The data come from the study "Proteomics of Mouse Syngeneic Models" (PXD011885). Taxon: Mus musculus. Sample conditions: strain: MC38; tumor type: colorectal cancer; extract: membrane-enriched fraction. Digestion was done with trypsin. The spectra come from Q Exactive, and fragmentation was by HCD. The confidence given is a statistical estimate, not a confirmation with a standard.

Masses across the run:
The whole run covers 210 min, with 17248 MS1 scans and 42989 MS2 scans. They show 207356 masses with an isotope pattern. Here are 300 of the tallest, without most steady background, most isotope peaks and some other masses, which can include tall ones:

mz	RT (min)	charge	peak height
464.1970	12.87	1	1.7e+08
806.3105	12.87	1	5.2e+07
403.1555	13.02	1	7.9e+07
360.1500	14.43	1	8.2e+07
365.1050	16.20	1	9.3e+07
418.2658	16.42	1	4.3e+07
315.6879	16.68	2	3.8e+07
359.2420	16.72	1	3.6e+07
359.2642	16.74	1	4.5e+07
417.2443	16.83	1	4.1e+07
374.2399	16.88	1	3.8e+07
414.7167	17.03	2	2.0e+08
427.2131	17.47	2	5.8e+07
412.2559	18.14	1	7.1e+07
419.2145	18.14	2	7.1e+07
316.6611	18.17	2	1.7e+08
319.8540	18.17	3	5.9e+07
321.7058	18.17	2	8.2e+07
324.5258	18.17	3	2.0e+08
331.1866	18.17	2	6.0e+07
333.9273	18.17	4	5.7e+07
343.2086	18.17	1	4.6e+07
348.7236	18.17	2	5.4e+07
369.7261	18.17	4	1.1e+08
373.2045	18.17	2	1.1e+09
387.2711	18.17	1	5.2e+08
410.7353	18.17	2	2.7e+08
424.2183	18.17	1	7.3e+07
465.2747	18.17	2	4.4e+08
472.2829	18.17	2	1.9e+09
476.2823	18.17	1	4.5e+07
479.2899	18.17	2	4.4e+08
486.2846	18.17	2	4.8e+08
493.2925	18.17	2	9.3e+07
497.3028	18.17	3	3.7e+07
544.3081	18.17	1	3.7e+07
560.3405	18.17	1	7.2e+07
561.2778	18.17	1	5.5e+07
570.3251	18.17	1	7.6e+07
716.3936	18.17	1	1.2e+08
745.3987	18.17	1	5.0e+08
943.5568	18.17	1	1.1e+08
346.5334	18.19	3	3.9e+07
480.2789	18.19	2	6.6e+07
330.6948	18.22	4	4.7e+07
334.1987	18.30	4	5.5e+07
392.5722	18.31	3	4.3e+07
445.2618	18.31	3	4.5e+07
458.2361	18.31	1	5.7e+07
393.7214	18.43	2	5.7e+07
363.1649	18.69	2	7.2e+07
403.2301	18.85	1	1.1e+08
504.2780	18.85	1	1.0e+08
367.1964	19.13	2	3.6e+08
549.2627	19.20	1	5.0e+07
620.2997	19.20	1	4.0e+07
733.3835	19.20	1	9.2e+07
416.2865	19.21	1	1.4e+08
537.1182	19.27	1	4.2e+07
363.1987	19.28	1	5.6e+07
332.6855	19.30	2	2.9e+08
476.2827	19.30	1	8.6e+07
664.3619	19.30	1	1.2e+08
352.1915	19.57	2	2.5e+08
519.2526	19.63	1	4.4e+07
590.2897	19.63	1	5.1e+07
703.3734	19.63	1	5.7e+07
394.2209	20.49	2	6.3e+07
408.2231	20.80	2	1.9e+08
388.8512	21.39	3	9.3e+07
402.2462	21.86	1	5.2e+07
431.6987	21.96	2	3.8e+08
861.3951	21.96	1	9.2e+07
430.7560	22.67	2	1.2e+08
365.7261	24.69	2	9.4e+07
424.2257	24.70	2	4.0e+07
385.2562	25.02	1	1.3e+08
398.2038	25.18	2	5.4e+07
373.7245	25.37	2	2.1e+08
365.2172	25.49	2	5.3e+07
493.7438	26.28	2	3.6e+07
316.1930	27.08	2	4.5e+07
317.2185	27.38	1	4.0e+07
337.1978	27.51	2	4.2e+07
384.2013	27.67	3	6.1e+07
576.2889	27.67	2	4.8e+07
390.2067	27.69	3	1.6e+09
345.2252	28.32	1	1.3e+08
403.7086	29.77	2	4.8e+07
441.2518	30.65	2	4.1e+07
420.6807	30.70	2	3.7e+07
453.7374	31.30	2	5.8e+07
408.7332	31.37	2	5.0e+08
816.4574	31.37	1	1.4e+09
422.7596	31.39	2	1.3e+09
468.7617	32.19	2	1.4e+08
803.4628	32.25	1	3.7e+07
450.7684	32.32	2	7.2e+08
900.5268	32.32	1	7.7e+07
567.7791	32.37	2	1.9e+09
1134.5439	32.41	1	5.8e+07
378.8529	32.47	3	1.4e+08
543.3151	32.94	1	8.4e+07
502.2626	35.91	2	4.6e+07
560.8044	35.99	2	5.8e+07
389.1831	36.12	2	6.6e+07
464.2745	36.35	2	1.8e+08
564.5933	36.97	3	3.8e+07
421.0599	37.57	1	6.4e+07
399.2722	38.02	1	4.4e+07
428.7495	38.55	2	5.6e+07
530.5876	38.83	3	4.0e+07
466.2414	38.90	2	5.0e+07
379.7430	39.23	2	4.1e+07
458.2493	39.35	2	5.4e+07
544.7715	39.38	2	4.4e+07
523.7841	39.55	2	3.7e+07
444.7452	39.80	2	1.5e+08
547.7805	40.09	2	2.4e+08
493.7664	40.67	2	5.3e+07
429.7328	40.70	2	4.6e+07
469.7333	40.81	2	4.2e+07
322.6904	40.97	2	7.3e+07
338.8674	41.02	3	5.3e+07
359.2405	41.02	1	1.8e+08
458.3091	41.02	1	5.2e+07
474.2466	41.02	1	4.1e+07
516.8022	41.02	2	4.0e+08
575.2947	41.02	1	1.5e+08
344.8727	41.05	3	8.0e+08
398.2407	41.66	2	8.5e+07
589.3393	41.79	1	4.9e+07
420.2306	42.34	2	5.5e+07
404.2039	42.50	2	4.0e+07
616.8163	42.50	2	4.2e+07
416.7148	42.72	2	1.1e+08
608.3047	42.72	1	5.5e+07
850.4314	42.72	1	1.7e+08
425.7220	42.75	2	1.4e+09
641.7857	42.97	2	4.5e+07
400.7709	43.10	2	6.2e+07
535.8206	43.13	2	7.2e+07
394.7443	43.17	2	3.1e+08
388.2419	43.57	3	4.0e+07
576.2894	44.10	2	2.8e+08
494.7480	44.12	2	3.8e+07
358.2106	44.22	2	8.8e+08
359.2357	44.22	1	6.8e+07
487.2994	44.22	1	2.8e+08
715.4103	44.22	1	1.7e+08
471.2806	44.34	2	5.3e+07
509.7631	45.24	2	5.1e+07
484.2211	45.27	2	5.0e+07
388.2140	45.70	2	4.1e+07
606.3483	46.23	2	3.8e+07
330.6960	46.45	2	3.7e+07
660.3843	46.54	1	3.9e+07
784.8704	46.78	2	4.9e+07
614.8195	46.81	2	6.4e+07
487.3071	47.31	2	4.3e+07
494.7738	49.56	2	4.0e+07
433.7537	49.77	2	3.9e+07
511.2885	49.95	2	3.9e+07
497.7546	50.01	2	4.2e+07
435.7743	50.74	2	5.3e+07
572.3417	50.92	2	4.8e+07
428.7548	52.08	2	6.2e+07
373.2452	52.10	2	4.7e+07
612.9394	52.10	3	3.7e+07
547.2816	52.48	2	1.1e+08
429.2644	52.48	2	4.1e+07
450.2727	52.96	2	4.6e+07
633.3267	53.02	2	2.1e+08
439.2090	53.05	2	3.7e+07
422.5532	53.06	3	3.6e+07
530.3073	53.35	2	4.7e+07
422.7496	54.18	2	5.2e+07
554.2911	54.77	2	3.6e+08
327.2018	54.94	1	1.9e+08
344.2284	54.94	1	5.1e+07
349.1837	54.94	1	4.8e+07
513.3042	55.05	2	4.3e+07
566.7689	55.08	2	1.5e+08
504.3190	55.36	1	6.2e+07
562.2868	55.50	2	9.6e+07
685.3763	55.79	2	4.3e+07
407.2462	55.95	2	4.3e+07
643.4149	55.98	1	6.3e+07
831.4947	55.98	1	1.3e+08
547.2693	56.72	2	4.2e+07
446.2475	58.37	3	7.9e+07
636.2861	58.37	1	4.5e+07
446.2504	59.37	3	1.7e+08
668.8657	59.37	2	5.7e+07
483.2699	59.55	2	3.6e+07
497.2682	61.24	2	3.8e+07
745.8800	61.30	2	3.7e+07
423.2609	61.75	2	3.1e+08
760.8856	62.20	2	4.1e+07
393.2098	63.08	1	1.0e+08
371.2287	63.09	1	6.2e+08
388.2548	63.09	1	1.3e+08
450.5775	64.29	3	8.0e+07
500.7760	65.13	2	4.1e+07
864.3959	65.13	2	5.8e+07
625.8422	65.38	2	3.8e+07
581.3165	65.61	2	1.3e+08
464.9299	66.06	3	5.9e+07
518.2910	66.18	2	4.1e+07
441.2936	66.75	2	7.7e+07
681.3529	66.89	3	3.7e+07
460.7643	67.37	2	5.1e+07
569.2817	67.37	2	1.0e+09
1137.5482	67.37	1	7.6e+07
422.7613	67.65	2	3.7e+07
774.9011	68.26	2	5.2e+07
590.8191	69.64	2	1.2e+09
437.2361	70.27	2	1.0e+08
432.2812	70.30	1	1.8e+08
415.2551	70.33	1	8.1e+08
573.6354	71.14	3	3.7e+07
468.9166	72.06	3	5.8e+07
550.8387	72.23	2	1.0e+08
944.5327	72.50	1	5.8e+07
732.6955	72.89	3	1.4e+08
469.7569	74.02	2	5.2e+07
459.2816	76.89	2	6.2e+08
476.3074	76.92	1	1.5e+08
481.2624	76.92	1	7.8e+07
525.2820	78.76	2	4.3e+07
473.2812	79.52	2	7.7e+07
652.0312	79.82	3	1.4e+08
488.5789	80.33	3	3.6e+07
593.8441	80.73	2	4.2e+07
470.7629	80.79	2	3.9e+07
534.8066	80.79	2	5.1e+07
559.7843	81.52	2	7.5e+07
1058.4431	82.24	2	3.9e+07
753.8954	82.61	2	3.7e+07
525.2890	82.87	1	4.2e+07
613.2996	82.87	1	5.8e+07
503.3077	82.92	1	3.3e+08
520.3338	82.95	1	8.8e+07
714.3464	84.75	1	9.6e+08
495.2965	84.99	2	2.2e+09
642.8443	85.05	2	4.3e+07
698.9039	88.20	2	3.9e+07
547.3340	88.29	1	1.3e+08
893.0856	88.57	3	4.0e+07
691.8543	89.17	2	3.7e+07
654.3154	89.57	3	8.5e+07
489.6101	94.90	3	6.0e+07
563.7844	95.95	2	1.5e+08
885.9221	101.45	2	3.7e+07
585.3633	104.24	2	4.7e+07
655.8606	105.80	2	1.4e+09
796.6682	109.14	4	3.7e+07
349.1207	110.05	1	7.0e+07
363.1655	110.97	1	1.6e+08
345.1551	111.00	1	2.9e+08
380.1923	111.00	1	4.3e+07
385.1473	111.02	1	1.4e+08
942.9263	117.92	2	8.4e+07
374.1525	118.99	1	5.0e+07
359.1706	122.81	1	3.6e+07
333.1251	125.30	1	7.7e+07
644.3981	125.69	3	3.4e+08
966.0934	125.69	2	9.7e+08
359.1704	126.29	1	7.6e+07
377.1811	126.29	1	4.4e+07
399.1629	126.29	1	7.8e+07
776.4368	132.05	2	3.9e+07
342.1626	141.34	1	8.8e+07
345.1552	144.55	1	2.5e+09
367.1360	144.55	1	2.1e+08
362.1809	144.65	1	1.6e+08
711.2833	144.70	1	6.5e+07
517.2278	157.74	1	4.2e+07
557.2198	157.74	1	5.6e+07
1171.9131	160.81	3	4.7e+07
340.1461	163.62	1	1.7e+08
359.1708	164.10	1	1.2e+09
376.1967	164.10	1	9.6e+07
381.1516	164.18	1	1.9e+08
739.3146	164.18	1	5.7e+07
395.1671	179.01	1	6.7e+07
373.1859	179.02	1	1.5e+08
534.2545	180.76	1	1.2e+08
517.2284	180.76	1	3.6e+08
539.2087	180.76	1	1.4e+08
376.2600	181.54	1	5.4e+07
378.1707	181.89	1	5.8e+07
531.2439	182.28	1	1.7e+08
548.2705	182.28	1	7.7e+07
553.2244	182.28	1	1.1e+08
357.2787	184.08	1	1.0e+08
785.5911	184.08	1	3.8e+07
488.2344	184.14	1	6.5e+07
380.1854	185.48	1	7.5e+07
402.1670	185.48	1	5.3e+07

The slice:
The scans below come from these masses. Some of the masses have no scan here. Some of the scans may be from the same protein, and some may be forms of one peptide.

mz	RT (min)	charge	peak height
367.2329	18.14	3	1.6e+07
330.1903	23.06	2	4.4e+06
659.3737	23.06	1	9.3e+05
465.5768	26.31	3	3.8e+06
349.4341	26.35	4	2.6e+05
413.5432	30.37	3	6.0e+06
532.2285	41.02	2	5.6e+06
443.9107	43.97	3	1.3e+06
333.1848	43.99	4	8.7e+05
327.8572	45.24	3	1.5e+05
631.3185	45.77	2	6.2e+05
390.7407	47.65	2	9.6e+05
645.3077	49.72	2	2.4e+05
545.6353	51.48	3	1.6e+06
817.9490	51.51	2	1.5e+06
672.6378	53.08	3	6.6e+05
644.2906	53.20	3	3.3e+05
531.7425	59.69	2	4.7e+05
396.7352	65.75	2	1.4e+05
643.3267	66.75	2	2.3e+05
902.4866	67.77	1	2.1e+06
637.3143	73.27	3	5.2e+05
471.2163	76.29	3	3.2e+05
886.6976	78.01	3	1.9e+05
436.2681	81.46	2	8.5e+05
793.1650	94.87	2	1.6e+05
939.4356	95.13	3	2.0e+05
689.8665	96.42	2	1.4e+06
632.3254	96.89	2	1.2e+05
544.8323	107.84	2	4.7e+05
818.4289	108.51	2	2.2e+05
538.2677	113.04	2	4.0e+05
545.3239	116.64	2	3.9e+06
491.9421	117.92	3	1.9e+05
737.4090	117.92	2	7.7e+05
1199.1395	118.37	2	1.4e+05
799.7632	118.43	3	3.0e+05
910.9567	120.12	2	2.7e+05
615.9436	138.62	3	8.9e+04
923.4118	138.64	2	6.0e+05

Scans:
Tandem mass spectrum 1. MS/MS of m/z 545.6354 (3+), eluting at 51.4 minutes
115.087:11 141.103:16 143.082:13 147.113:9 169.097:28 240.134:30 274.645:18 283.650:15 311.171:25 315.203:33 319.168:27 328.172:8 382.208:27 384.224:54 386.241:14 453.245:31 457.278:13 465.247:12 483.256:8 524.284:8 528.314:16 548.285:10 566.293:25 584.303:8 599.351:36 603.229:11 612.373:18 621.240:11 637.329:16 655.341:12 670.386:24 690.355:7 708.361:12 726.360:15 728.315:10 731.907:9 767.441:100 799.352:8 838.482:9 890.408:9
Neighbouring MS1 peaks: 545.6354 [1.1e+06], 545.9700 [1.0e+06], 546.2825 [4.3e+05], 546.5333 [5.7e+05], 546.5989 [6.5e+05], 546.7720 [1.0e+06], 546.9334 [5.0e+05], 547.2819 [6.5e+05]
Leading candidate: AAPAAAATTAAPAAAAAPAK (confident)
Protein: Large ribosomal subunit protein uL10 (Rplp0, P14869)
Annotated peaks:
y1: 147.113
y3: 315.203
y4: 386.241
y5: 457.278
y6: 528.314
y7: 599.351
y8: 670.386
y9: 767.441
y9++: 384.224
y10: 838.482
b2: 143.082
b3: 240.134
b4: 311.171
b5: 382.208
b6: 453.245
b7: 524.284
b9-H2O: 708.361
a2: 115.087
int. AP-CO: 141.103
int. AP: 169.097
int. PAAAAT: 483.256

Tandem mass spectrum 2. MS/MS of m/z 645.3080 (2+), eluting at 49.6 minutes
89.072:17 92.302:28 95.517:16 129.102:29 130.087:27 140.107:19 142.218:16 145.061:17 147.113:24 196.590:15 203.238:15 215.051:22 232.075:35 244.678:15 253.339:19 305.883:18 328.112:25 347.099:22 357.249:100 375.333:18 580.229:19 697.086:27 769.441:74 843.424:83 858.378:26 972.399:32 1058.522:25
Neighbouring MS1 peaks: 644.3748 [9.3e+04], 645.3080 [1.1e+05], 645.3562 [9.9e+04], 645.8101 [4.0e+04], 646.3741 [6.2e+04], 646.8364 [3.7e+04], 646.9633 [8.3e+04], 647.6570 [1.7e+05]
Leading candidate: AC(cam)DSSPESVPLK (probable)
Protein: Leucine-rich repeats and immunoglobulin-like domains protein 1 (Lrig1, P70193)
Annotated peaks:
y1: 147.113
y3: 357.249
y7: 769.441
y10: 1058.522
b2: 232.075
b3: 347.099
y1-H2O: 129.102
y1-NH3: 130.087

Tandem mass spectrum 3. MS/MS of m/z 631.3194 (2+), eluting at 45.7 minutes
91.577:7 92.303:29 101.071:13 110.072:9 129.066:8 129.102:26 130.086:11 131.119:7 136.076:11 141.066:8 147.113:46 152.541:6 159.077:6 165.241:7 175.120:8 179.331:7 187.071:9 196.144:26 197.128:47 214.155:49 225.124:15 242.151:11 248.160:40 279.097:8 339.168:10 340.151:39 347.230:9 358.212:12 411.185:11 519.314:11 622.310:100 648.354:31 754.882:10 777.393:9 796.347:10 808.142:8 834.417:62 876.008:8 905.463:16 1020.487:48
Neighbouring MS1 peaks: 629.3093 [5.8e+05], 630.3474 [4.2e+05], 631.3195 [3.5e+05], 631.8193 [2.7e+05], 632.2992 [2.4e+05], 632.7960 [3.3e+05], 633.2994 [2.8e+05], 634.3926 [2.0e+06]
Leading candidate: QLDAGEEATVTK (confident)
Protein: Prolyl 4-hydroxylase subunit alpha-2 (P4ha2, Q60716)
Annotated peaks:
y1: 147.113
y2: 248.160
y3: 347.230
y5: 519.314
y6: 648.354
y7: 777.393
y8: 834.417
y9: 905.463
y10: 1020.487
b2: 242.151
y1-H2O: 129.102
y1-NH3: 130.086
b2-NH3: 225.124
b3-H2O: 339.168
b3-NH3: 340.151
b4-NH3: 411.185
b8-H2O: 796.347
a1: 101.071
a2: 214.155
parent-H2O++: 622.310
int. AG: 129.066
int. DA-CO: 159.077
int. DA: 187.071

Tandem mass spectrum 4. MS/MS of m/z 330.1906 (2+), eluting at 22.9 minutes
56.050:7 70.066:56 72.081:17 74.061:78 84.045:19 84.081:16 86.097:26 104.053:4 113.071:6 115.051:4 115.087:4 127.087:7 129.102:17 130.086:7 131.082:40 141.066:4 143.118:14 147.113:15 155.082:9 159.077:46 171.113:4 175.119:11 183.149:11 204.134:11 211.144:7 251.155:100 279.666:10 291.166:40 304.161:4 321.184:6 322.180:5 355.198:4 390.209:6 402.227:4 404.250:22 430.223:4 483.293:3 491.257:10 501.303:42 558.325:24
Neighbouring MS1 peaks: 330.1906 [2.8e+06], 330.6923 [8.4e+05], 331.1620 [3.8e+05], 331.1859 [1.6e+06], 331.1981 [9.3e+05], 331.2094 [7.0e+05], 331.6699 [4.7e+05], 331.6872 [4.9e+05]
Leading candidate: TGPLSGK (confident)
Protein: Probable ATP-dependent RNA helicase DDX5 (Ddx5, Q61656)
Annotated peaks:
y1: 147.113
y2: 204.134
y3: 291.166
y4: 404.250
y5: 501.303
y5++: 251.155
y6: 558.325
y6++: 279.666
b2: 159.077
y1-H2O: 129.102
y1-NH3: 130.086
y5-H2O: 483.293
b2-H2O: 141.066
a1: 74.061
a2: 131.082
parent-H2O++: 321.184
int. GP-CO: 127.087
int. GP: 155.082
int. PL-CO: 183.149
int. PL: 211.144
int. GPLS: 355.198
immonium P: 70.066
immonium K-NH3: 84.081
immonium L/I: 86.097

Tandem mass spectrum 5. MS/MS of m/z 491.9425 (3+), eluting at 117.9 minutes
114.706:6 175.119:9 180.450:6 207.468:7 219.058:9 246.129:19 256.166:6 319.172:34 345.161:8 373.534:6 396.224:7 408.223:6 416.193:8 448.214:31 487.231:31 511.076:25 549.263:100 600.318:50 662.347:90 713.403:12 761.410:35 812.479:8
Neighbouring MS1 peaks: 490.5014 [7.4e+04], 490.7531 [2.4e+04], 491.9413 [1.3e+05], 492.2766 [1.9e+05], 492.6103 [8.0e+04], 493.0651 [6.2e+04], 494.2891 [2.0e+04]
Leading candidate: C(cam)LAAALIVLTESGR (confident)
Protein: a variant or close relative of Pyruvate kinase PKM (Pkm, P52480)
Annotated peaks:
y1: 175.119
y3: 319.172
y4: 448.214
y5: 549.263
y6: 662.347
y7: 761.410
b3: 345.161
b4: 416.193
b5: 487.231
b6: 600.318
b7: 713.403
b8: 812.479
a2: 246.129
int. LAA: 256.166

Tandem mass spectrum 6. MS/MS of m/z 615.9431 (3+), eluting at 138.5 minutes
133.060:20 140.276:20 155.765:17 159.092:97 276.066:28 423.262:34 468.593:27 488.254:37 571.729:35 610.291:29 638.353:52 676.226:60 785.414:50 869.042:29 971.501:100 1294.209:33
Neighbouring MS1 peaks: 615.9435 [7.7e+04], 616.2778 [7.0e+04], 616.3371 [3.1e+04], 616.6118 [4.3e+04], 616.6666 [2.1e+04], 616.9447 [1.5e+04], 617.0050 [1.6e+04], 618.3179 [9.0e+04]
Leading candidate: DC(cam)GDEVAQWFTNYLK (probable)
Protein: Mitochondrial amidoxime reducing component 2 (Mtarc2, Q922Q1)
Annotated peaks:
y3: 423.262
y5: 638.353
y6: 785.414
y7: 971.501
b2: 276.066
b6: 676.226
immonium W: 159.092

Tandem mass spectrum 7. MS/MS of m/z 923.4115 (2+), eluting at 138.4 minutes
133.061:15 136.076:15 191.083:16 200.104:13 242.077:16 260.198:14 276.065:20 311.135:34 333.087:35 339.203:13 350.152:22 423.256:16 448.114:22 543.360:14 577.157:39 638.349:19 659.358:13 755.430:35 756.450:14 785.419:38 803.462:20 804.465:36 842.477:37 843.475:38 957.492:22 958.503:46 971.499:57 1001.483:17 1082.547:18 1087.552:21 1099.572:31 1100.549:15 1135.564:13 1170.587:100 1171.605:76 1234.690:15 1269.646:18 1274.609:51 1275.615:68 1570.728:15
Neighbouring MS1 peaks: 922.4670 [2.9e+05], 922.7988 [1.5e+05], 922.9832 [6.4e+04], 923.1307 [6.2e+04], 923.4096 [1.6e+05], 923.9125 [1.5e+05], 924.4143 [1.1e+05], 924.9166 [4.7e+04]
Same neutral mass as scan 6, at another charge and at about the same time. Shared peaks include that scan's b2, y3, y5, y6 and y7.
Leading candidate: DC(cam)GDEVAQWFTNYLK (confident)
Protein: Mitochondrial amidoxime reducing component 2 (Mtarc2, Q922Q1)
Annotated peaks:
y2: 260.198
y3: 423.256
y5: 638.349
y6: 785.419
y7: 971.499
y8: 1099.572
y9: 1170.587
y10: 1269.646
y13: 1570.728
b2: 276.065
b3: 333.087
b4: 448.114
b5: 577.157
y8-NH3: 1082.547
int. AQ: 200.104
immonium Y: 136.076

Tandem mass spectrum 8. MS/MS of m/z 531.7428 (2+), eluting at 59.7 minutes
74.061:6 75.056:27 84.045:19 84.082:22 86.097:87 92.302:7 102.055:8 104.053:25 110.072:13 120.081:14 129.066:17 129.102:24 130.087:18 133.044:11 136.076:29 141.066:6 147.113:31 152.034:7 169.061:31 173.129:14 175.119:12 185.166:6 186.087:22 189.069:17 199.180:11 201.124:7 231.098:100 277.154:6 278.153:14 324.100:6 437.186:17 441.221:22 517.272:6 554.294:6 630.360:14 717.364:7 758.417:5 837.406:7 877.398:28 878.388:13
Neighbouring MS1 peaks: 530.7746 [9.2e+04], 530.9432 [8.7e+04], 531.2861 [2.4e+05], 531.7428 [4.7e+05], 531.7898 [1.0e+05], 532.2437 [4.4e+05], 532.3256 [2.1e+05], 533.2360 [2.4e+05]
Leading candidate: GQC(cam)YLYMK (confident)
Protein: Protein MAK16 homolog (Mak16, Q8BGS0)
Annotated peaks:
y1: 147.113
y2: 278.153
y3: 441.221
y5: 717.364
y6: 877.398
b2: 186.087
y1-H2O: 129.102
y1-NH3: 130.087
b2-NH3: 169.061
int. YL: 277.154
int. C(cam)Y: 324.100
int. C(cam)YL: 437.186
immonium Q-NH3: 84.045
immonium K-NH3: 84.082
immonium L/I: 86.097
immonium M: 104.053
immonium C(cam): 133.044
immonium Y: 136.076

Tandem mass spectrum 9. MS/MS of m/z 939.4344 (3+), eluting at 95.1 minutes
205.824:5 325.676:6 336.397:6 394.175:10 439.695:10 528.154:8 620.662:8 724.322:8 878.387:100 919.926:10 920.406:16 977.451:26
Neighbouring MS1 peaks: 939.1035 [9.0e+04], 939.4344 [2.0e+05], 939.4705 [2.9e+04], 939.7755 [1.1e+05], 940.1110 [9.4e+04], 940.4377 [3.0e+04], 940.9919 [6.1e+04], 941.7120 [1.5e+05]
Leading candidate: KELDTETLGTC(cam)TDFQVVPGC(cam)GISC(cam)K at M+1 (unlikely); else KELDTETLGTC(cam)TDFQ(deam)VVPGC(cam)GISC(cam)K (unlikely)
Deamidation and a 13C precursor both add about 1 Da.
Protein: Copper-transporting ATPase 1 (Atp7a, Q64430), if the peptide is right
Annotated peaks, taking the likeliest candidate:
y3: 394.175
y8: 878.387
y8++: 439.695
y9: 977.451
b16++: 919.926

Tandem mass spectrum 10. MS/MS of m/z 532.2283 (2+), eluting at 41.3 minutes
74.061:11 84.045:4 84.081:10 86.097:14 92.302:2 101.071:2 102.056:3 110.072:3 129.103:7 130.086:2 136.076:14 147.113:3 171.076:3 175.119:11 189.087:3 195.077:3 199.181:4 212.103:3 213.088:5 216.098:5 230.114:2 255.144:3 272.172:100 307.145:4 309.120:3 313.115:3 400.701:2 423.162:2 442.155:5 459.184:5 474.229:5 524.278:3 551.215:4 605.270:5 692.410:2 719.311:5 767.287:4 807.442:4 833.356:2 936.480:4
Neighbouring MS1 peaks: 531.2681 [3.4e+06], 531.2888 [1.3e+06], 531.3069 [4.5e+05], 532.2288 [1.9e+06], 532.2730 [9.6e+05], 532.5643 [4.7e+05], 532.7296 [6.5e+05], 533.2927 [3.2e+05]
Leading candidate: (ac)-STNNMSDPR (confident)
Protein: PAT complex subunit Asterix (Wdr83os, Q6ZWX0)
Annotated peaks:
y1: 175.119
y2: 272.172
y4: 474.229
y5: 605.270
y6: 719.311
y7: 833.356
b4: 459.184
y2-NH3: 255.144
b2-H2O: 213.088
b4-NH3: 442.155
a1: 102.056
int. TN: 216.098
immonium T: 74.061

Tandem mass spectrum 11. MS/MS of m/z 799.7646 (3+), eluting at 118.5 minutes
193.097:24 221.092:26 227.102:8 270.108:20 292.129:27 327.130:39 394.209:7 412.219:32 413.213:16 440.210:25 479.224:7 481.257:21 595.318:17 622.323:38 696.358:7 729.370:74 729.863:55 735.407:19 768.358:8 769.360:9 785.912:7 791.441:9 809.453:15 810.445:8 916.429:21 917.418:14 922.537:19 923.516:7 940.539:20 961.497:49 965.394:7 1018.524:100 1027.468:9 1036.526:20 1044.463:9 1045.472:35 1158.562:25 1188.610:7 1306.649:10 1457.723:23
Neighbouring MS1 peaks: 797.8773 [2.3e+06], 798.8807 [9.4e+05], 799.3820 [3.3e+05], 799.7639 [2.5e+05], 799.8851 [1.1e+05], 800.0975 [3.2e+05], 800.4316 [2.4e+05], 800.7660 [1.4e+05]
Leading candidate: AGGVQTVTLIPGDGIGPEISASVMK (probable)
Protein: Isocitrate dehydrogenase [NAD] subunit alpha, mitochondrial (Idh3a, Q9D6R2)
Annotated peaks:
y6: 622.323
y7: 735.407
y9: 961.497
y9++: 481.257
y10: 1018.524
y12: 1188.610
y15: 1457.723
y15++: 729.370
y16++: 785.912
b5: 413.213
b10: 940.539
b7-H2O: 595.318
b8-H2O: 696.358
b9-H2O: 809.453
b9-NH3: 810.445
b10-H2O: 922.537
b10-NH3: 923.516
int. PE: 227.102
int. PGD: 270.108
int. PGDG: 327.130

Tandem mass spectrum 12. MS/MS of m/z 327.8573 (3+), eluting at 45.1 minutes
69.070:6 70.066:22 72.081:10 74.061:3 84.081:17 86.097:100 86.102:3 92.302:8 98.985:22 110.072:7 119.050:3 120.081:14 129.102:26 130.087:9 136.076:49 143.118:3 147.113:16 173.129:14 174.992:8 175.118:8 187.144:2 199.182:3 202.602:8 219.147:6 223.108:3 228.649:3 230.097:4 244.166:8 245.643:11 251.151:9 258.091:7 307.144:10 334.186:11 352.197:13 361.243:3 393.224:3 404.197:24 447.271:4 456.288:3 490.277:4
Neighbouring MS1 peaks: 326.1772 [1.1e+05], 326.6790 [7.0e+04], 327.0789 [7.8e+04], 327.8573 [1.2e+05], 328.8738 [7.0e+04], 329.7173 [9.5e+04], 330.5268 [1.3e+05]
Leading candidate: LHTLIPC(cam)K (confident)
Protein: Mitofusin-1 (Mfn1, Q811U4)
Annotated peaks:
y1: 147.113
y1++: 74.061
y2: 307.144
y3: 404.197
y3++: 202.602
b2: 251.151
b3: 352.197
y1-H2O: 129.102
y1-NH3: 130.087
b3-H2O: 334.186
b4-H2O: 447.271
int. PC(cam)-CO: 230.097
int. PC(cam): 258.091
immonium P: 70.066
immonium K-NH3: 84.081
immonium L/I: 86.097
immonium H: 110.072

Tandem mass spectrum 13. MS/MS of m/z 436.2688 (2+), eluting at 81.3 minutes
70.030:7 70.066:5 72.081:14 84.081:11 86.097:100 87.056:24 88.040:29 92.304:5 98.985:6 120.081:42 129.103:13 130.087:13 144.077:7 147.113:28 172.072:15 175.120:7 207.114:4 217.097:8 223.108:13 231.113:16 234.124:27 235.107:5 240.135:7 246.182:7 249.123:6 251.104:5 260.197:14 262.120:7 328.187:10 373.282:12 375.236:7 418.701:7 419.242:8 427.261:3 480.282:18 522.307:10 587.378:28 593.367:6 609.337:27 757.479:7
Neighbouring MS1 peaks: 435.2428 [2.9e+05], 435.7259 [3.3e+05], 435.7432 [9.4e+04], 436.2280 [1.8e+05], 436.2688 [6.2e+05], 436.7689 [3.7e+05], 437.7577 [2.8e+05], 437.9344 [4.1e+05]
Leading candidate: NGLDVLLK (confident)
Protein: Mitochondrial 2-oxoglutarate/malate carrier protein (Slc25a11, Q9CR62)
Annotated peaks:
y1: 147.113
y2: 260.197
y3: 373.282
y5: 587.378
y7: 757.479
b2: 172.072
y1-H2O: 129.103
y1-NH3: 130.087
a1: 87.056
a2: 144.077
parent-H2O++: 427.261
int. LDV: 328.187
immonium V: 72.081
immonium K-NH3: 84.081
immonium L/I: 86.097
immonium D: 88.040

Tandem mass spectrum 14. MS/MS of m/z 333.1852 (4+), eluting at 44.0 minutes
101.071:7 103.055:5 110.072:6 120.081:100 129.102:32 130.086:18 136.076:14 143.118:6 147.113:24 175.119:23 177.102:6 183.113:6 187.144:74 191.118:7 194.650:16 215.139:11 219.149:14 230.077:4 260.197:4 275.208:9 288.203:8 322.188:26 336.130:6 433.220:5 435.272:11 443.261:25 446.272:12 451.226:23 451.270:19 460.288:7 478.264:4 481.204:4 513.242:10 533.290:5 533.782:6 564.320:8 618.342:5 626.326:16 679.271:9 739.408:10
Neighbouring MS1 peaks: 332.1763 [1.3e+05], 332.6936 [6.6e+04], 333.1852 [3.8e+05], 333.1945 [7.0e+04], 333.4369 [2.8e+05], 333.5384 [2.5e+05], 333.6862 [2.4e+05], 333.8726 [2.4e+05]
Leading candidate: FVQSHLDDLKK (confident)
Protein: RRP12-like protein (Rrp12, Q6P5B0)
Annotated peaks:
y1: 147.113
y2: 275.208
y3++: 194.650
y5: 618.342
y8++: 478.264
y1-H2O: 129.102
y1-NH3: 130.086
y9-H2O++: 533.290
y9-NH3++: 533.782
a2: 219.149
int. HLDD: 481.204
immonium Q: 101.071
immonium H: 110.072
immonium F: 120.081

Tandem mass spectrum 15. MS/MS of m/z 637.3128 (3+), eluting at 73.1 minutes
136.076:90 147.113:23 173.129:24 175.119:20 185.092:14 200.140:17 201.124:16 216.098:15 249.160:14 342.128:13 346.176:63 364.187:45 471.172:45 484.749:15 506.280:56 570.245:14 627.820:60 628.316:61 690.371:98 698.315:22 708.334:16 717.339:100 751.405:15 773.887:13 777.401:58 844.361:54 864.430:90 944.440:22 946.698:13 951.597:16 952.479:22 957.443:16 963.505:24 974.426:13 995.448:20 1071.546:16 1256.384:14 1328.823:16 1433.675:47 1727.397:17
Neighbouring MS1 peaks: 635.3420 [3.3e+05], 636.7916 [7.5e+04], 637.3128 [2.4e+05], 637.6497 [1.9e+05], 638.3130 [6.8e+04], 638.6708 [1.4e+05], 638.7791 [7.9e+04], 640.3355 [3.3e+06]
Leading candidate: ISYIPDEEVSSPSPPHR (probable)
Protein: Insulin-like growth factor 2 mRNA-binding protein 2 (Igf2bp2, Q5SF07)
Annotated peaks:
y1: 175.119
y4: 506.280
y6: 690.371
y7: 777.401
y8: 864.430
y9: 963.505
y13: 1433.675
y13++: 717.339
y14++: 773.887
b2: 201.124
b3: 364.187
y13-H2O++: 708.334
b3-H2O: 346.176
a2: 173.129
int. SP: 185.092
int. PDE: 342.128
int. PDEE: 471.172
int. PDEEV: 570.245
immonium Y: 136.076

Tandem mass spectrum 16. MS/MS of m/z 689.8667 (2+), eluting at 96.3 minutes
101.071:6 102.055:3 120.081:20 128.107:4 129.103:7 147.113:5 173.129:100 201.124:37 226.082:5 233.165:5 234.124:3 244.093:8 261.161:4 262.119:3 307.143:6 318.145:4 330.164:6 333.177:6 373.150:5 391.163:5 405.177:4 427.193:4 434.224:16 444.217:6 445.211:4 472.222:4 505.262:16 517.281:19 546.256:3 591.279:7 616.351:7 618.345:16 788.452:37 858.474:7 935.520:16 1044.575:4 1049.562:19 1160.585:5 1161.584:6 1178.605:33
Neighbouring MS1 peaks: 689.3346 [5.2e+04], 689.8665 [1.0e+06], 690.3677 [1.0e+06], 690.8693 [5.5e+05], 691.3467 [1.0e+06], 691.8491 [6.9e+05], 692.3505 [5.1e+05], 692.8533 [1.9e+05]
Leading candidate: TVENFVALATGEK (confident)
Protein: Peptidyl-prolyl cis-trans isomerase C (Ppic, P30412)
Annotated peaks:
y1: 147.113
y3: 333.177
y4: 434.224
y5: 505.262
y6: 618.345
y8: 788.452
y9: 935.520
y10: 1049.562
y11: 1178.605
b2: 201.124
b3: 330.164
b5: 591.279
y1-H2O: 129.103
y11-H2O: 1160.585
y11-NH3: 1161.584
a2: 173.129
int. EN-H2O: 226.082
int. NF-CO: 234.124
int. EN: 244.093
int. NF: 262.119
int. ENF-H2O: 373.150
int. ENF: 391.163
immonium E: 102.055
immonium F: 120.081

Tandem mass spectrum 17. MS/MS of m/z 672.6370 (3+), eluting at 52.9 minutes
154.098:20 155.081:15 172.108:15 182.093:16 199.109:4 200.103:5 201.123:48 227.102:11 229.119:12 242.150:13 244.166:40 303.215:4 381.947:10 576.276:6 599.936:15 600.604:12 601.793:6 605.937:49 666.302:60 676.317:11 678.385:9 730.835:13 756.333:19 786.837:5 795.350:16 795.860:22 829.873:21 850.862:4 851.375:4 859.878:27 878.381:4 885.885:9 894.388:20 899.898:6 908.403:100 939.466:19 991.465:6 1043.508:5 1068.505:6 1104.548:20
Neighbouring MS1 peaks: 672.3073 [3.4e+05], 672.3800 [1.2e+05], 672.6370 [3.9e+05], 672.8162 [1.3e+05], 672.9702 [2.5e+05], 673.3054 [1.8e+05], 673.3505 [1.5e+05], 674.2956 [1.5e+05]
Leading candidate: DLEFC(cam)STEEEKETDRK (probable); else QAPEEEEEREEEQLNR at M+1 (unlikely)
The fragments do not clearly separate these candidates.
Protein: La-related protein 7 (Larp7, Q05CL8)
Annotated peaks, taking the likeliest candidate:
y2: 303.215
y11++: 676.317
y12++: 756.333
y13++: 829.873
y14++: 894.388
b2: 229.119
y14-NH3++: 885.885
a2: 201.123

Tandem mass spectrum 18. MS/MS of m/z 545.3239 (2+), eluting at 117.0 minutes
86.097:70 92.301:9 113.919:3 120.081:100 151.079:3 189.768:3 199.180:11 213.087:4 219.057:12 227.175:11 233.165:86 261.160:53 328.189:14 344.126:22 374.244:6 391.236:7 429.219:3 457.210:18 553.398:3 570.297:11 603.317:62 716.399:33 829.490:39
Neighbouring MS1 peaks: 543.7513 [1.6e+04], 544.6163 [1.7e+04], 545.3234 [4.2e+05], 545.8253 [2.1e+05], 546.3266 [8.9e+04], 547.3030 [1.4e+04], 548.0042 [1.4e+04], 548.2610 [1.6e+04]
Leading candidate: FLILPDMLK (likely)
Protein: Small nuclear ribonucleoprotein Sm D3 (Snrpd3, P62320), if the peptide is right
Annotated peaks:
y3: 391.236
y5: 603.317
y6: 716.399
y7: 829.490
b2: 261.160
b3: 374.244
a2: 233.165
int. LI-CO: 199.180
int. PD: 213.087
int. LI: 227.175
int. PDM: 344.126
int. LPDM: 457.210
immonium L/I: 86.097
immonium F: 120.081

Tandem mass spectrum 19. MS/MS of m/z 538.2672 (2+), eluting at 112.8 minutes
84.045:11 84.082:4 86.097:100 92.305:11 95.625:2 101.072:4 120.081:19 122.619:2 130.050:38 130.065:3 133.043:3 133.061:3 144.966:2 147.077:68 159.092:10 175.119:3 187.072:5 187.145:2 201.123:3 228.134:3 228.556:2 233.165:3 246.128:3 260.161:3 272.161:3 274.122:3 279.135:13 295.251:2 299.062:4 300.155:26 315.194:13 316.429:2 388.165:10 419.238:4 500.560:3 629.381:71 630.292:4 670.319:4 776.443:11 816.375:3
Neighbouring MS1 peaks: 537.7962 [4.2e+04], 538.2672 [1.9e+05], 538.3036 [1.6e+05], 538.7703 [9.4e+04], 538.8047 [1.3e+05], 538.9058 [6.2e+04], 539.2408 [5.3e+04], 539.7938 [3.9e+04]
Leading candidate: C(cam)LNIEWIQ (confident)
Protein: Prolyl endopeptidase (Prep, Q9QUR6)
Annotated peaks:
y1: 147.077
y2: 260.161
b2: 274.122
b3: 388.165
b5: 630.292
b6: 816.375
y1-NH3: 130.050
a1: 133.043
a2: 246.128
int. LN: 228.134
immonium E-H2O: 84.045
immonium L/I: 86.097
immonium Q: 101.072
immonium W: 159.092

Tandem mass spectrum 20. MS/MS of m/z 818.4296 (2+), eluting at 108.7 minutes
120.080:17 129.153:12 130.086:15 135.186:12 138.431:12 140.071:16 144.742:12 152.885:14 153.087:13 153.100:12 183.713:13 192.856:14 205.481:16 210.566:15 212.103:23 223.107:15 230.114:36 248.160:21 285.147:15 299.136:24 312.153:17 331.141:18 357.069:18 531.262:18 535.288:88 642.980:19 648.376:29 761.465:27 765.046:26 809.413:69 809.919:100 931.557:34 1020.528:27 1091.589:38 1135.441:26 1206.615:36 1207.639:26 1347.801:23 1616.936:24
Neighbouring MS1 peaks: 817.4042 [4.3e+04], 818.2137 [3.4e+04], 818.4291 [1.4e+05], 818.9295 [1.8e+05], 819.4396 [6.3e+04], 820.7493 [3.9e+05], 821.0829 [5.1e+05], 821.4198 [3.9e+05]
Leading candidate: QTSLDC(cam)GILITWTK (confident)
Protein: Hexokinase-1 (Hk1, P17710)
Annotated peaks:
y2: 248.160
y4: 535.288
y5: 648.376
y6: 761.465
y8: 931.557
y9: 1091.589
y10: 1206.615
b2: 230.114
y1-NH3: 130.086
b2-H2O: 212.103
b3-H2O: 299.136
parent-H2O++: 809.413
parent-NH3++: 809.919
int. C(cam)GI: 331.141

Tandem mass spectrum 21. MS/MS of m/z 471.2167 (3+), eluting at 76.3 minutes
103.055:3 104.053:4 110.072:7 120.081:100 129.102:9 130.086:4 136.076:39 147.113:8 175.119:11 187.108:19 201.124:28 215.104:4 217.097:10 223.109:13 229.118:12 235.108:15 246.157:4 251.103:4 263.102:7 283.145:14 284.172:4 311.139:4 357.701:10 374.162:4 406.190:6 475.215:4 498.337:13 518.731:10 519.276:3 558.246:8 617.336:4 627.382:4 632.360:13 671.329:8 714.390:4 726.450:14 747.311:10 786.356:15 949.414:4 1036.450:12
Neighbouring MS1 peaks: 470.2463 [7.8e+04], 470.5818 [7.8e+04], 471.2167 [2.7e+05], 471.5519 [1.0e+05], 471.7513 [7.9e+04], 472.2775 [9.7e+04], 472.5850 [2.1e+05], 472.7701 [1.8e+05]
Leading candidate: FDLSYDLNC(cam)HK (confident)
Protein: Mitofusin-1 (Mfn1, Q811U4)
Annotated peaks:
y1: 147.113
y2: 284.172
y4: 558.246
y5: 671.329
y6: 786.356
y7: 949.414
y7++: 475.215
y8: 1036.450
y8++: 518.731
b2: 263.102
y1-H2O: 129.102
y1-NH3: 130.086
a2: 235.108
int. LS: 201.124
int. SY-CO: 223.109
int. DL: 229.118
int. SY: 251.103
immonium H: 110.072
immonium F: 120.081
immonium Y: 136.076

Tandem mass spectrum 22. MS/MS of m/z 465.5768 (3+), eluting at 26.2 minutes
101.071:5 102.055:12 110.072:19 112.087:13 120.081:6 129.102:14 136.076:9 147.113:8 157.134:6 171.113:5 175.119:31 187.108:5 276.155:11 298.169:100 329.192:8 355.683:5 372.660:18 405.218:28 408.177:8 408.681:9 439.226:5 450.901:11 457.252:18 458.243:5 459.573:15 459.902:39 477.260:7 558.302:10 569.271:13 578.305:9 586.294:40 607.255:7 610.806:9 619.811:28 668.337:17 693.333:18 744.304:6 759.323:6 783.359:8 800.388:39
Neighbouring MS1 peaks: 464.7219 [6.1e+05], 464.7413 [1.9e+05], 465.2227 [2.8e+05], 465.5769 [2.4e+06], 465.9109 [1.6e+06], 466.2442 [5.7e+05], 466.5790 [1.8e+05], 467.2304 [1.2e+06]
Leading candidate: RTAQEVDTYRR (confident)
Protein: Probable ATP-dependent RNA helicase DDX5 (Ddx5, Q61656)
Annotated peaks:
y1: 175.119
y4++: 298.169
y5++: 355.683
y6++: 405.218
y10++: 619.811
b3: 329.192
b4: 457.252
b5: 586.294
b7: 800.388
b10++: 610.806
y3-NH3: 477.260
y4-NH3: 578.305
y5-NH3: 693.333
b5-NH3: 569.271
b6-NH3: 668.337
b7-NH3: 783.359
a5: 558.302
parent-H2O+++: 459.573
parent-NH3+++: 459.902
immonium Q: 101.071
immonium E: 102.055
immonium R-NH3: 112.087
immonium Y: 136.076

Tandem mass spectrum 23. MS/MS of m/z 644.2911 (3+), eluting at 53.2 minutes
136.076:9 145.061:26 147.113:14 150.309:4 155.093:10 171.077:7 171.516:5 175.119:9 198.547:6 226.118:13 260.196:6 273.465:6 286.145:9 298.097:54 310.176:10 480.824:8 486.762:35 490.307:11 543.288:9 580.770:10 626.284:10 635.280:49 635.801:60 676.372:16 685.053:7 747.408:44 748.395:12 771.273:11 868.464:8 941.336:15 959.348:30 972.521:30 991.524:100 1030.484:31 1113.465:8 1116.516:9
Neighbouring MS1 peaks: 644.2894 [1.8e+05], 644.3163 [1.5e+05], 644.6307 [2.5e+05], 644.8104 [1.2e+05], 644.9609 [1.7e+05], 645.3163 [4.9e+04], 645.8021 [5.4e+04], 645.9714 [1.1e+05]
Leading candidate: SGAC(cam)EEHSTPQAGEVMLK (probable)
Protein: Copper-transporting ATPase 1 (Atp7a, Q64430)
Annotated peaks:
y1: 147.113
y2: 260.196
y4: 490.307
y5++: 310.176
y6: 676.372
y7: 747.408
y9: 972.521
y9++: 486.762
b2: 145.061
b7: 771.273
b9: 959.348
b9-H2O: 941.336

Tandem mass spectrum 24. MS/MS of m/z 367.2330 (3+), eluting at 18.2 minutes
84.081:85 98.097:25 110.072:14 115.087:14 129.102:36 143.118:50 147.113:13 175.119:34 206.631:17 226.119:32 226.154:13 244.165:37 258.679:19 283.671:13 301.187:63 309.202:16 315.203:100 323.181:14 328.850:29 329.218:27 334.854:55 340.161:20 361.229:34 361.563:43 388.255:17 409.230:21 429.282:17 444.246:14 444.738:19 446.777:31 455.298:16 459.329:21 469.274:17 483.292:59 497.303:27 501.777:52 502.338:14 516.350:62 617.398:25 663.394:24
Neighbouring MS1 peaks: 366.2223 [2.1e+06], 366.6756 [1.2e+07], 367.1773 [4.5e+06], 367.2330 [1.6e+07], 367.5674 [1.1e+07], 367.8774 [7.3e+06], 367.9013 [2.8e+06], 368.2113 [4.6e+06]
Leading candidate: NKEVLGALKK (probable)
Protein: Olfactory receptor (Or5ac24, Q8VGP9)
Annotated peaks:
y1: 147.113
y4: 459.329
y5: 516.350
y5++: 258.679
y9+++: 329.218
y1-H2O: 129.102
b2-NH3: 226.119
b5-H2O++: 283.671
parent-H2O+++: 361.229
immonium K-NH3: 84.081
parent-H2O+++ isotope: 361.563

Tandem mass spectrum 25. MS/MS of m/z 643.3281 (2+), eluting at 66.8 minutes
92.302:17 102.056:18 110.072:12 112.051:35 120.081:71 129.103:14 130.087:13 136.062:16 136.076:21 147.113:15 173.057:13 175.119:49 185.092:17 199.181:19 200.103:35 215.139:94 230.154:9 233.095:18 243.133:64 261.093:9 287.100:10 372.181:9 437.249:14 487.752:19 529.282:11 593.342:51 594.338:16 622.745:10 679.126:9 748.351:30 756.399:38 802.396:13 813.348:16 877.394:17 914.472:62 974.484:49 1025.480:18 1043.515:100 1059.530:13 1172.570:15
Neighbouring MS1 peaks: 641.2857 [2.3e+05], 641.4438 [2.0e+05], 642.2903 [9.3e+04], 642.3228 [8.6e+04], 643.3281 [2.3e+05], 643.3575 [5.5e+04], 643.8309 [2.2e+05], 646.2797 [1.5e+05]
Leading candidate: IEEGTYGVVYR (confident)
Protein: Cyclin-dependent kinase 11B (Cdk11b, P24788)
Annotated peaks:
y1: 175.119
y3: 437.249
y5: 593.342
y6: 756.399
y8: 914.472
y9: 1043.515
y10: 1172.570
b2: 243.133
b3: 372.181
a2: 215.139
immonium E: 102.056
immonium Y: 136.076

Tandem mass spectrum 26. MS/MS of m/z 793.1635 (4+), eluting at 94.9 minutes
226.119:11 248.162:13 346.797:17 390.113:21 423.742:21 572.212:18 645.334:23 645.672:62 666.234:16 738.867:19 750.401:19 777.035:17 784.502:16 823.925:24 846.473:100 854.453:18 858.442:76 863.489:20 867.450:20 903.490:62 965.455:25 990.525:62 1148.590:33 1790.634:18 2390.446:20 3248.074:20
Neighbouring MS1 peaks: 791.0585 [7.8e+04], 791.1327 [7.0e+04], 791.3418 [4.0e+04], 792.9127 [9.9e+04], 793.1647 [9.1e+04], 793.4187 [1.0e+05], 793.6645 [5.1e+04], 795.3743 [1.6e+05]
Leading candidate: EILKEC(cam)VAPHIADIGSVTSSASGPPQYITK at M+1 (probable)
Protein: RRP12-like protein (Rrp12, Q6P5B0)
Annotated peaks:
y2: 248.162
y7: 846.473
y7++: 423.742
y8: 903.490
y9: 990.525
y11: 1148.590
b13++: 738.867
b15++: 823.925
b16++: 867.450
b18+++: 645.334
b7-H2O: 854.453
b16-H2O++: 858.442
int. PQ: 226.119
b18+++ isotope: 645.672

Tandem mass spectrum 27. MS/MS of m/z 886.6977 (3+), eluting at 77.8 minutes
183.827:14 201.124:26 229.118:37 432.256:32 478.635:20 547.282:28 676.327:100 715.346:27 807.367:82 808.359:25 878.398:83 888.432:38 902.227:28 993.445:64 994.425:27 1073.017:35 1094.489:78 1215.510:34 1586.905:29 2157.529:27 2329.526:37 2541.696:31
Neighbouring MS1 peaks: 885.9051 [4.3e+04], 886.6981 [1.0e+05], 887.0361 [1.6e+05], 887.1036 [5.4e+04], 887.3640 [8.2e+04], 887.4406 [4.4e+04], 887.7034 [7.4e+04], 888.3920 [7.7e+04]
Leading candidate: VEEEDGTKGEDEDMTDAMEDASVR (probable)
Protein: RRP12-like protein (Rrp12, Q6P5B0)
Annotated peaks:
y4: 432.256
y5: 547.282
y6: 676.327
y7: 807.367
y8: 878.398
y10: 1094.489
b2: 229.118
a2: 201.124

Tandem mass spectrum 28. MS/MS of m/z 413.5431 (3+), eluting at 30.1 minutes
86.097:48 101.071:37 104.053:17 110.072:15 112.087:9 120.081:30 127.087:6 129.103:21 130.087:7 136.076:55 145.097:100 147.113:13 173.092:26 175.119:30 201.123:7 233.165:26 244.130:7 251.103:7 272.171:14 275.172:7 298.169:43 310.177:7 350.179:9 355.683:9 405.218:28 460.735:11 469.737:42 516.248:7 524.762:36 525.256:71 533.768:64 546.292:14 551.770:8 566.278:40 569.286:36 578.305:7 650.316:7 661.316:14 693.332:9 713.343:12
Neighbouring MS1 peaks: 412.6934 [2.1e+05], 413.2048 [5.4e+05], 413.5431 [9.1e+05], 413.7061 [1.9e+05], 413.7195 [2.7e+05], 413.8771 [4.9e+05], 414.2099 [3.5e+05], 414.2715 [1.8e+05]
Relative to scan 22, this peptide measures about 156.10 Da lighter. Shared peaks include that scan's y1, y4++, y5++ and y6++. Shifted by that mass: that scan's b3 to 173.092 (b2 here).
Leading candidate: TAQEVDTYRR (confident)
Protein: Probable ATP-dependent RNA helicase DDX5 (Ddx5, Q61656)
Annotated peaks:
y1: 175.119
y4++: 298.169
y5++: 355.683
y6++: 405.218
y7++: 469.737
y8++: 533.768
y9++: 569.286
b2: 173.092
y4-NH3: 578.305
y5-NH3: 693.332
y7-H2O++: 460.735
y8-H2O++: 524.762
y8-NH3++: 525.256
a2: 145.097
immonium Q: 101.071
immonium R-NH3: 112.087
immonium Y: 136.076

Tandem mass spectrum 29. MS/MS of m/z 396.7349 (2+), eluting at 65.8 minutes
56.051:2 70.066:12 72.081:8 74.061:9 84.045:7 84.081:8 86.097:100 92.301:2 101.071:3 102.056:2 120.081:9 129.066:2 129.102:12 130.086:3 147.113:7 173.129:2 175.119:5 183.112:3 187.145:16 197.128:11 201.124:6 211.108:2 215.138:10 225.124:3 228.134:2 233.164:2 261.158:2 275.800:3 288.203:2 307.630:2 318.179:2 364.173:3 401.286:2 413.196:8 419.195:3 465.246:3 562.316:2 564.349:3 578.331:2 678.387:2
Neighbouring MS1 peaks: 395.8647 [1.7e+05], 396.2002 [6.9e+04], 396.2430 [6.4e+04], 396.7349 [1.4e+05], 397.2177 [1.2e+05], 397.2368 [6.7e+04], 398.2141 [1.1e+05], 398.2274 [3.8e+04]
Leading candidate: LTLFGNK (confident)
Protein: Leucine-rich repeats and immunoglobulin-like domains protein 1 (Lrig1, P70193)
Annotated peaks:
y1: 147.113
y2: 261.158
y3: 318.179
y4: 465.246
y5: 578.331
b2: 215.138
y1-H2O: 129.102
y1-NH3: 130.086
b2-H2O: 197.128
a2: 187.145
immonium T: 74.061
immonium K-NH3: 84.081
immonium L/I: 86.097
immonium F: 120.081

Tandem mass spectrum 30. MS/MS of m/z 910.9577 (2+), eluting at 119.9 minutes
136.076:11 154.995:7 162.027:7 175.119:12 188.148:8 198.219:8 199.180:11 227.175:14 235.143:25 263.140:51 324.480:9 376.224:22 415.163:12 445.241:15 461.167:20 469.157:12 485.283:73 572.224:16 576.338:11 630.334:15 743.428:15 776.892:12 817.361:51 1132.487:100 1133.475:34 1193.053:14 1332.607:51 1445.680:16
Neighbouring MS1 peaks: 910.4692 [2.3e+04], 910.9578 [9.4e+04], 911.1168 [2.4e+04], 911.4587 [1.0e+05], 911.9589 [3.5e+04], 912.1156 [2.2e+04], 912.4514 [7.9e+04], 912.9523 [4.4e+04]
Leading candidate: YVLLSIWEGC(cam)DPVNR (confident)
Protein: Prolyl endopeptidase (Prep, Q9QUR6)
Annotated peaks:
y1: 175.119
y4: 485.283
y7: 817.361
y9: 1132.487
y11: 1332.607
y12: 1445.680
b2: 263.140
b3: 376.224
b5: 576.338
a2: 235.143
int. LL-CO: 199.180
int. LL: 227.175
immonium Y: 136.076

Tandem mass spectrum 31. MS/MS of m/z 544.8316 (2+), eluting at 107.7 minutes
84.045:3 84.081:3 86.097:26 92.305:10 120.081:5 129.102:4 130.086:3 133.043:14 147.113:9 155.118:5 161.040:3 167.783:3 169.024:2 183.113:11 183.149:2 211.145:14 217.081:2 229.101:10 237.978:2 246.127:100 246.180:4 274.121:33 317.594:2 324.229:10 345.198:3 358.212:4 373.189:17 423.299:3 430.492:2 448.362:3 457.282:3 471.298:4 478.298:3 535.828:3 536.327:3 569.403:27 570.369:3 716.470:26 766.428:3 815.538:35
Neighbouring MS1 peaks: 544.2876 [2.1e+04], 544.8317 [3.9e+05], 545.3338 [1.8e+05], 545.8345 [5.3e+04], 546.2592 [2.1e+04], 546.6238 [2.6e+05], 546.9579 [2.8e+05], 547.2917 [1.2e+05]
Leading candidate: C(cam)LVFPLIVK (confident)
Protein: Mitochondrial inner membrane protein OXA1L (Oxa1l, Q8BGA9)
Annotated peaks:
y1: 147.113
y2: 246.180
y5: 569.403
y6: 716.470
y7: 815.538
b2: 274.121
b3: 373.189
y1-H2O: 129.102
y1-NH3: 130.086
a1: 133.043
a2: 246.127
a3: 345.198
parent-H2O++: 535.828
int. PL-CO: 183.149
int. PL: 211.145
int. PLI: 324.229
int. FPL: 358.212
int. PLIV: 423.299
int. LVFP: 457.282
int. FPLI: 471.298
immonium K-NH3: 84.081
immonium L/I: 86.097
immonium F: 120.081
parent-H2O++ isotope: 536.327

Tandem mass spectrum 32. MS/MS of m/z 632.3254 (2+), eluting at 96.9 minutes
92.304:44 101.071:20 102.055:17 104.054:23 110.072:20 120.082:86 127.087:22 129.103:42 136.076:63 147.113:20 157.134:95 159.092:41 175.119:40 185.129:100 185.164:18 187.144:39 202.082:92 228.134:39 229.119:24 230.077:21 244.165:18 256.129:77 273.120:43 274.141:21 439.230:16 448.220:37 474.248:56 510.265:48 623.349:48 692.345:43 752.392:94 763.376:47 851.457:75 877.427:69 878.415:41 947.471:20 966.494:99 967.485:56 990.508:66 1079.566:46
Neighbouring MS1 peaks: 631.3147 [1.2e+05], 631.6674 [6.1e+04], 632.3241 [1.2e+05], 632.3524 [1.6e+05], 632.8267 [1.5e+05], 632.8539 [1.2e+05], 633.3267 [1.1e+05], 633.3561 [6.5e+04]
Leading candidate: SSVINAMLWDK (confident)
Protein: Mitofusin-1 (Mfn1, Q811U4)
Annotated peaks:
y1: 147.113
y3: 448.220
y5: 692.345
y6: 763.376
y7: 877.427
y8: 990.508
b3: 274.141
y1-H2O: 129.103
b3-H2O: 256.129
immonium M: 104.054
immonium W: 159.092
Apparently also in the isolation window: LALDVEIATYR/2 at m/z 632.35, with y1 175.119, b2 185.129, y3 439.230, y4 510.265, y5 623.349, y6 752.392, y8 966.494

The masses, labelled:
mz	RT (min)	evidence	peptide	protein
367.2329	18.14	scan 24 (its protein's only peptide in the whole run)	NKEVLGALKK	Or5ac24 (rests on one peptide)
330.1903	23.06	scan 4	TGPLSGK	Ddx5
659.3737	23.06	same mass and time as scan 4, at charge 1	TGPLSGK	Ddx5
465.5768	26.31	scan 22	RTAQEVDTYRR	Ddx5
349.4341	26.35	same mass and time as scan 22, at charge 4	RTAQEVDTYRR	Ddx5
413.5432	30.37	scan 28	TAQEVDTYRR	Ddx5
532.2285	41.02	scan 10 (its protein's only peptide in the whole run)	(ac)-STNNMSDPR	Wdr83os (rests on one peptide)
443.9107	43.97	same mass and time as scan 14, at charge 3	FVQSHLDDLKK	Rrp12
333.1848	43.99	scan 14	FVQSHLDDLKK	Rrp12
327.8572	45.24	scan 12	LHTLIPC(cam)K	Mfn1
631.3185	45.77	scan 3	QLDAGEEATVTK	P4ha2
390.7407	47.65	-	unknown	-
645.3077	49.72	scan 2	AC(cam)DSSPESVPLK	Lrig1
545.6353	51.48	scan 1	AAPAAAATTAAPAAAAAPAK	Rplp0
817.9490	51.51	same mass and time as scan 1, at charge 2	AAPAAAATTAAPAAAAAPAK	Rplp0
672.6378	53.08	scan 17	DLEFC(cam)STEEEKETDRK	Larp7
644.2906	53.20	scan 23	SGAC(cam)EEHSTPQAGEVMLK	Atp7a
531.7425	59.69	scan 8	GQC(cam)YLYMK	Mak16
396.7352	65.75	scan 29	LTLFGNK	Lrig1
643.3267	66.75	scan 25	IEEGTYGVVYR	Cdk11b
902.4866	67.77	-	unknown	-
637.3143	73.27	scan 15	ISYIPDEEVSSPSPPHR	Igf2bp2
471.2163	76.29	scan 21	FDLSYDLNC(cam)HK	Mfn1
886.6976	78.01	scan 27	VEEEDGTKGEDEDMTDAMEDASVR	Rrp12
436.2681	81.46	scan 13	NGLDVLLK	Slc25a11
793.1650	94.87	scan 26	EILKEC(cam)VAPHIADIGSVTSSASGPPQYITK at M+1	Rrp12
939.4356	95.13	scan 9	KELDTETLGTC(cam)TDFQVVPGC(cam)GISC(cam)K at M+1 (only a guess)	Atp7a, if the peptide is right
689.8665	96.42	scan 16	TVENFVALATGEK	Ppic
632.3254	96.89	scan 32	SSVINAMLWDK	Mfn1
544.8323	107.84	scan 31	C(cam)LVFPLIVK	Oxa1l
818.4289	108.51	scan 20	QTSLDC(cam)GILITWTK	Hk1
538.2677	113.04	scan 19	C(cam)LNIEWIQ	Prep
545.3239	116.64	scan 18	FLILPDMLK (uncertain)	Snrpd3, if the peptide is right
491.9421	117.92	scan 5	C(cam)LAAALIVLTESGR	a variant or close relative of Pkm
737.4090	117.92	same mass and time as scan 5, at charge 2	C(cam)LAAALIVLTESGR	a variant or close relative of Pkm
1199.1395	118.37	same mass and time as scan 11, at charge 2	AGGVQTVTLIPGDGIGPEISASVMK	Idh3a
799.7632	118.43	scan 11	AGGVQTVTLIPGDGIGPEISASVMK	Idh3a
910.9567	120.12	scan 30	YVLLSIWEGC(cam)DPVNR	Prep
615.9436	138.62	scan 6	DC(cam)GDEVAQWFTNYLK	Mtarc2
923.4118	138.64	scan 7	DC(cam)GDEVAQWFTNYLK	Mtarc2

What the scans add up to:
- Scans 2 and 29: 2 peptides of Leucine-rich repeats and immunoglobulin-like domains protein 1 (Lrig1, P70193). These scans cover residues 389-395 and 1063-1074 of its 1091 residues.
- Scans 4, 22 and 28: 3 peptides of Probable ATP-dependent RNA helicase DDX5 (Ddx5, Q61656). These scans cover residues 26-32 and 68-78 of its 614 residues.
- Scans 12, 21 and 32: 3 peptides of Mitofusin-1 (Mfn1, Q811U4). These scans cover residues 89-99, 492-499 and 501-511 of its 741 residues.
- Scans 14, 26 and 27: 3 peptides of RRP12-like protein (Rrp12, Q6P5B0). These scans cover residues 442-471, 810-820 and 1164-1187 of its 1295 residues.
- Scans 19 and 30: 2 peptides of Prolyl endopeptidase (Prep, Q9QUR6). These scans cover residues 246-260 and 703-710 of its 710 residues.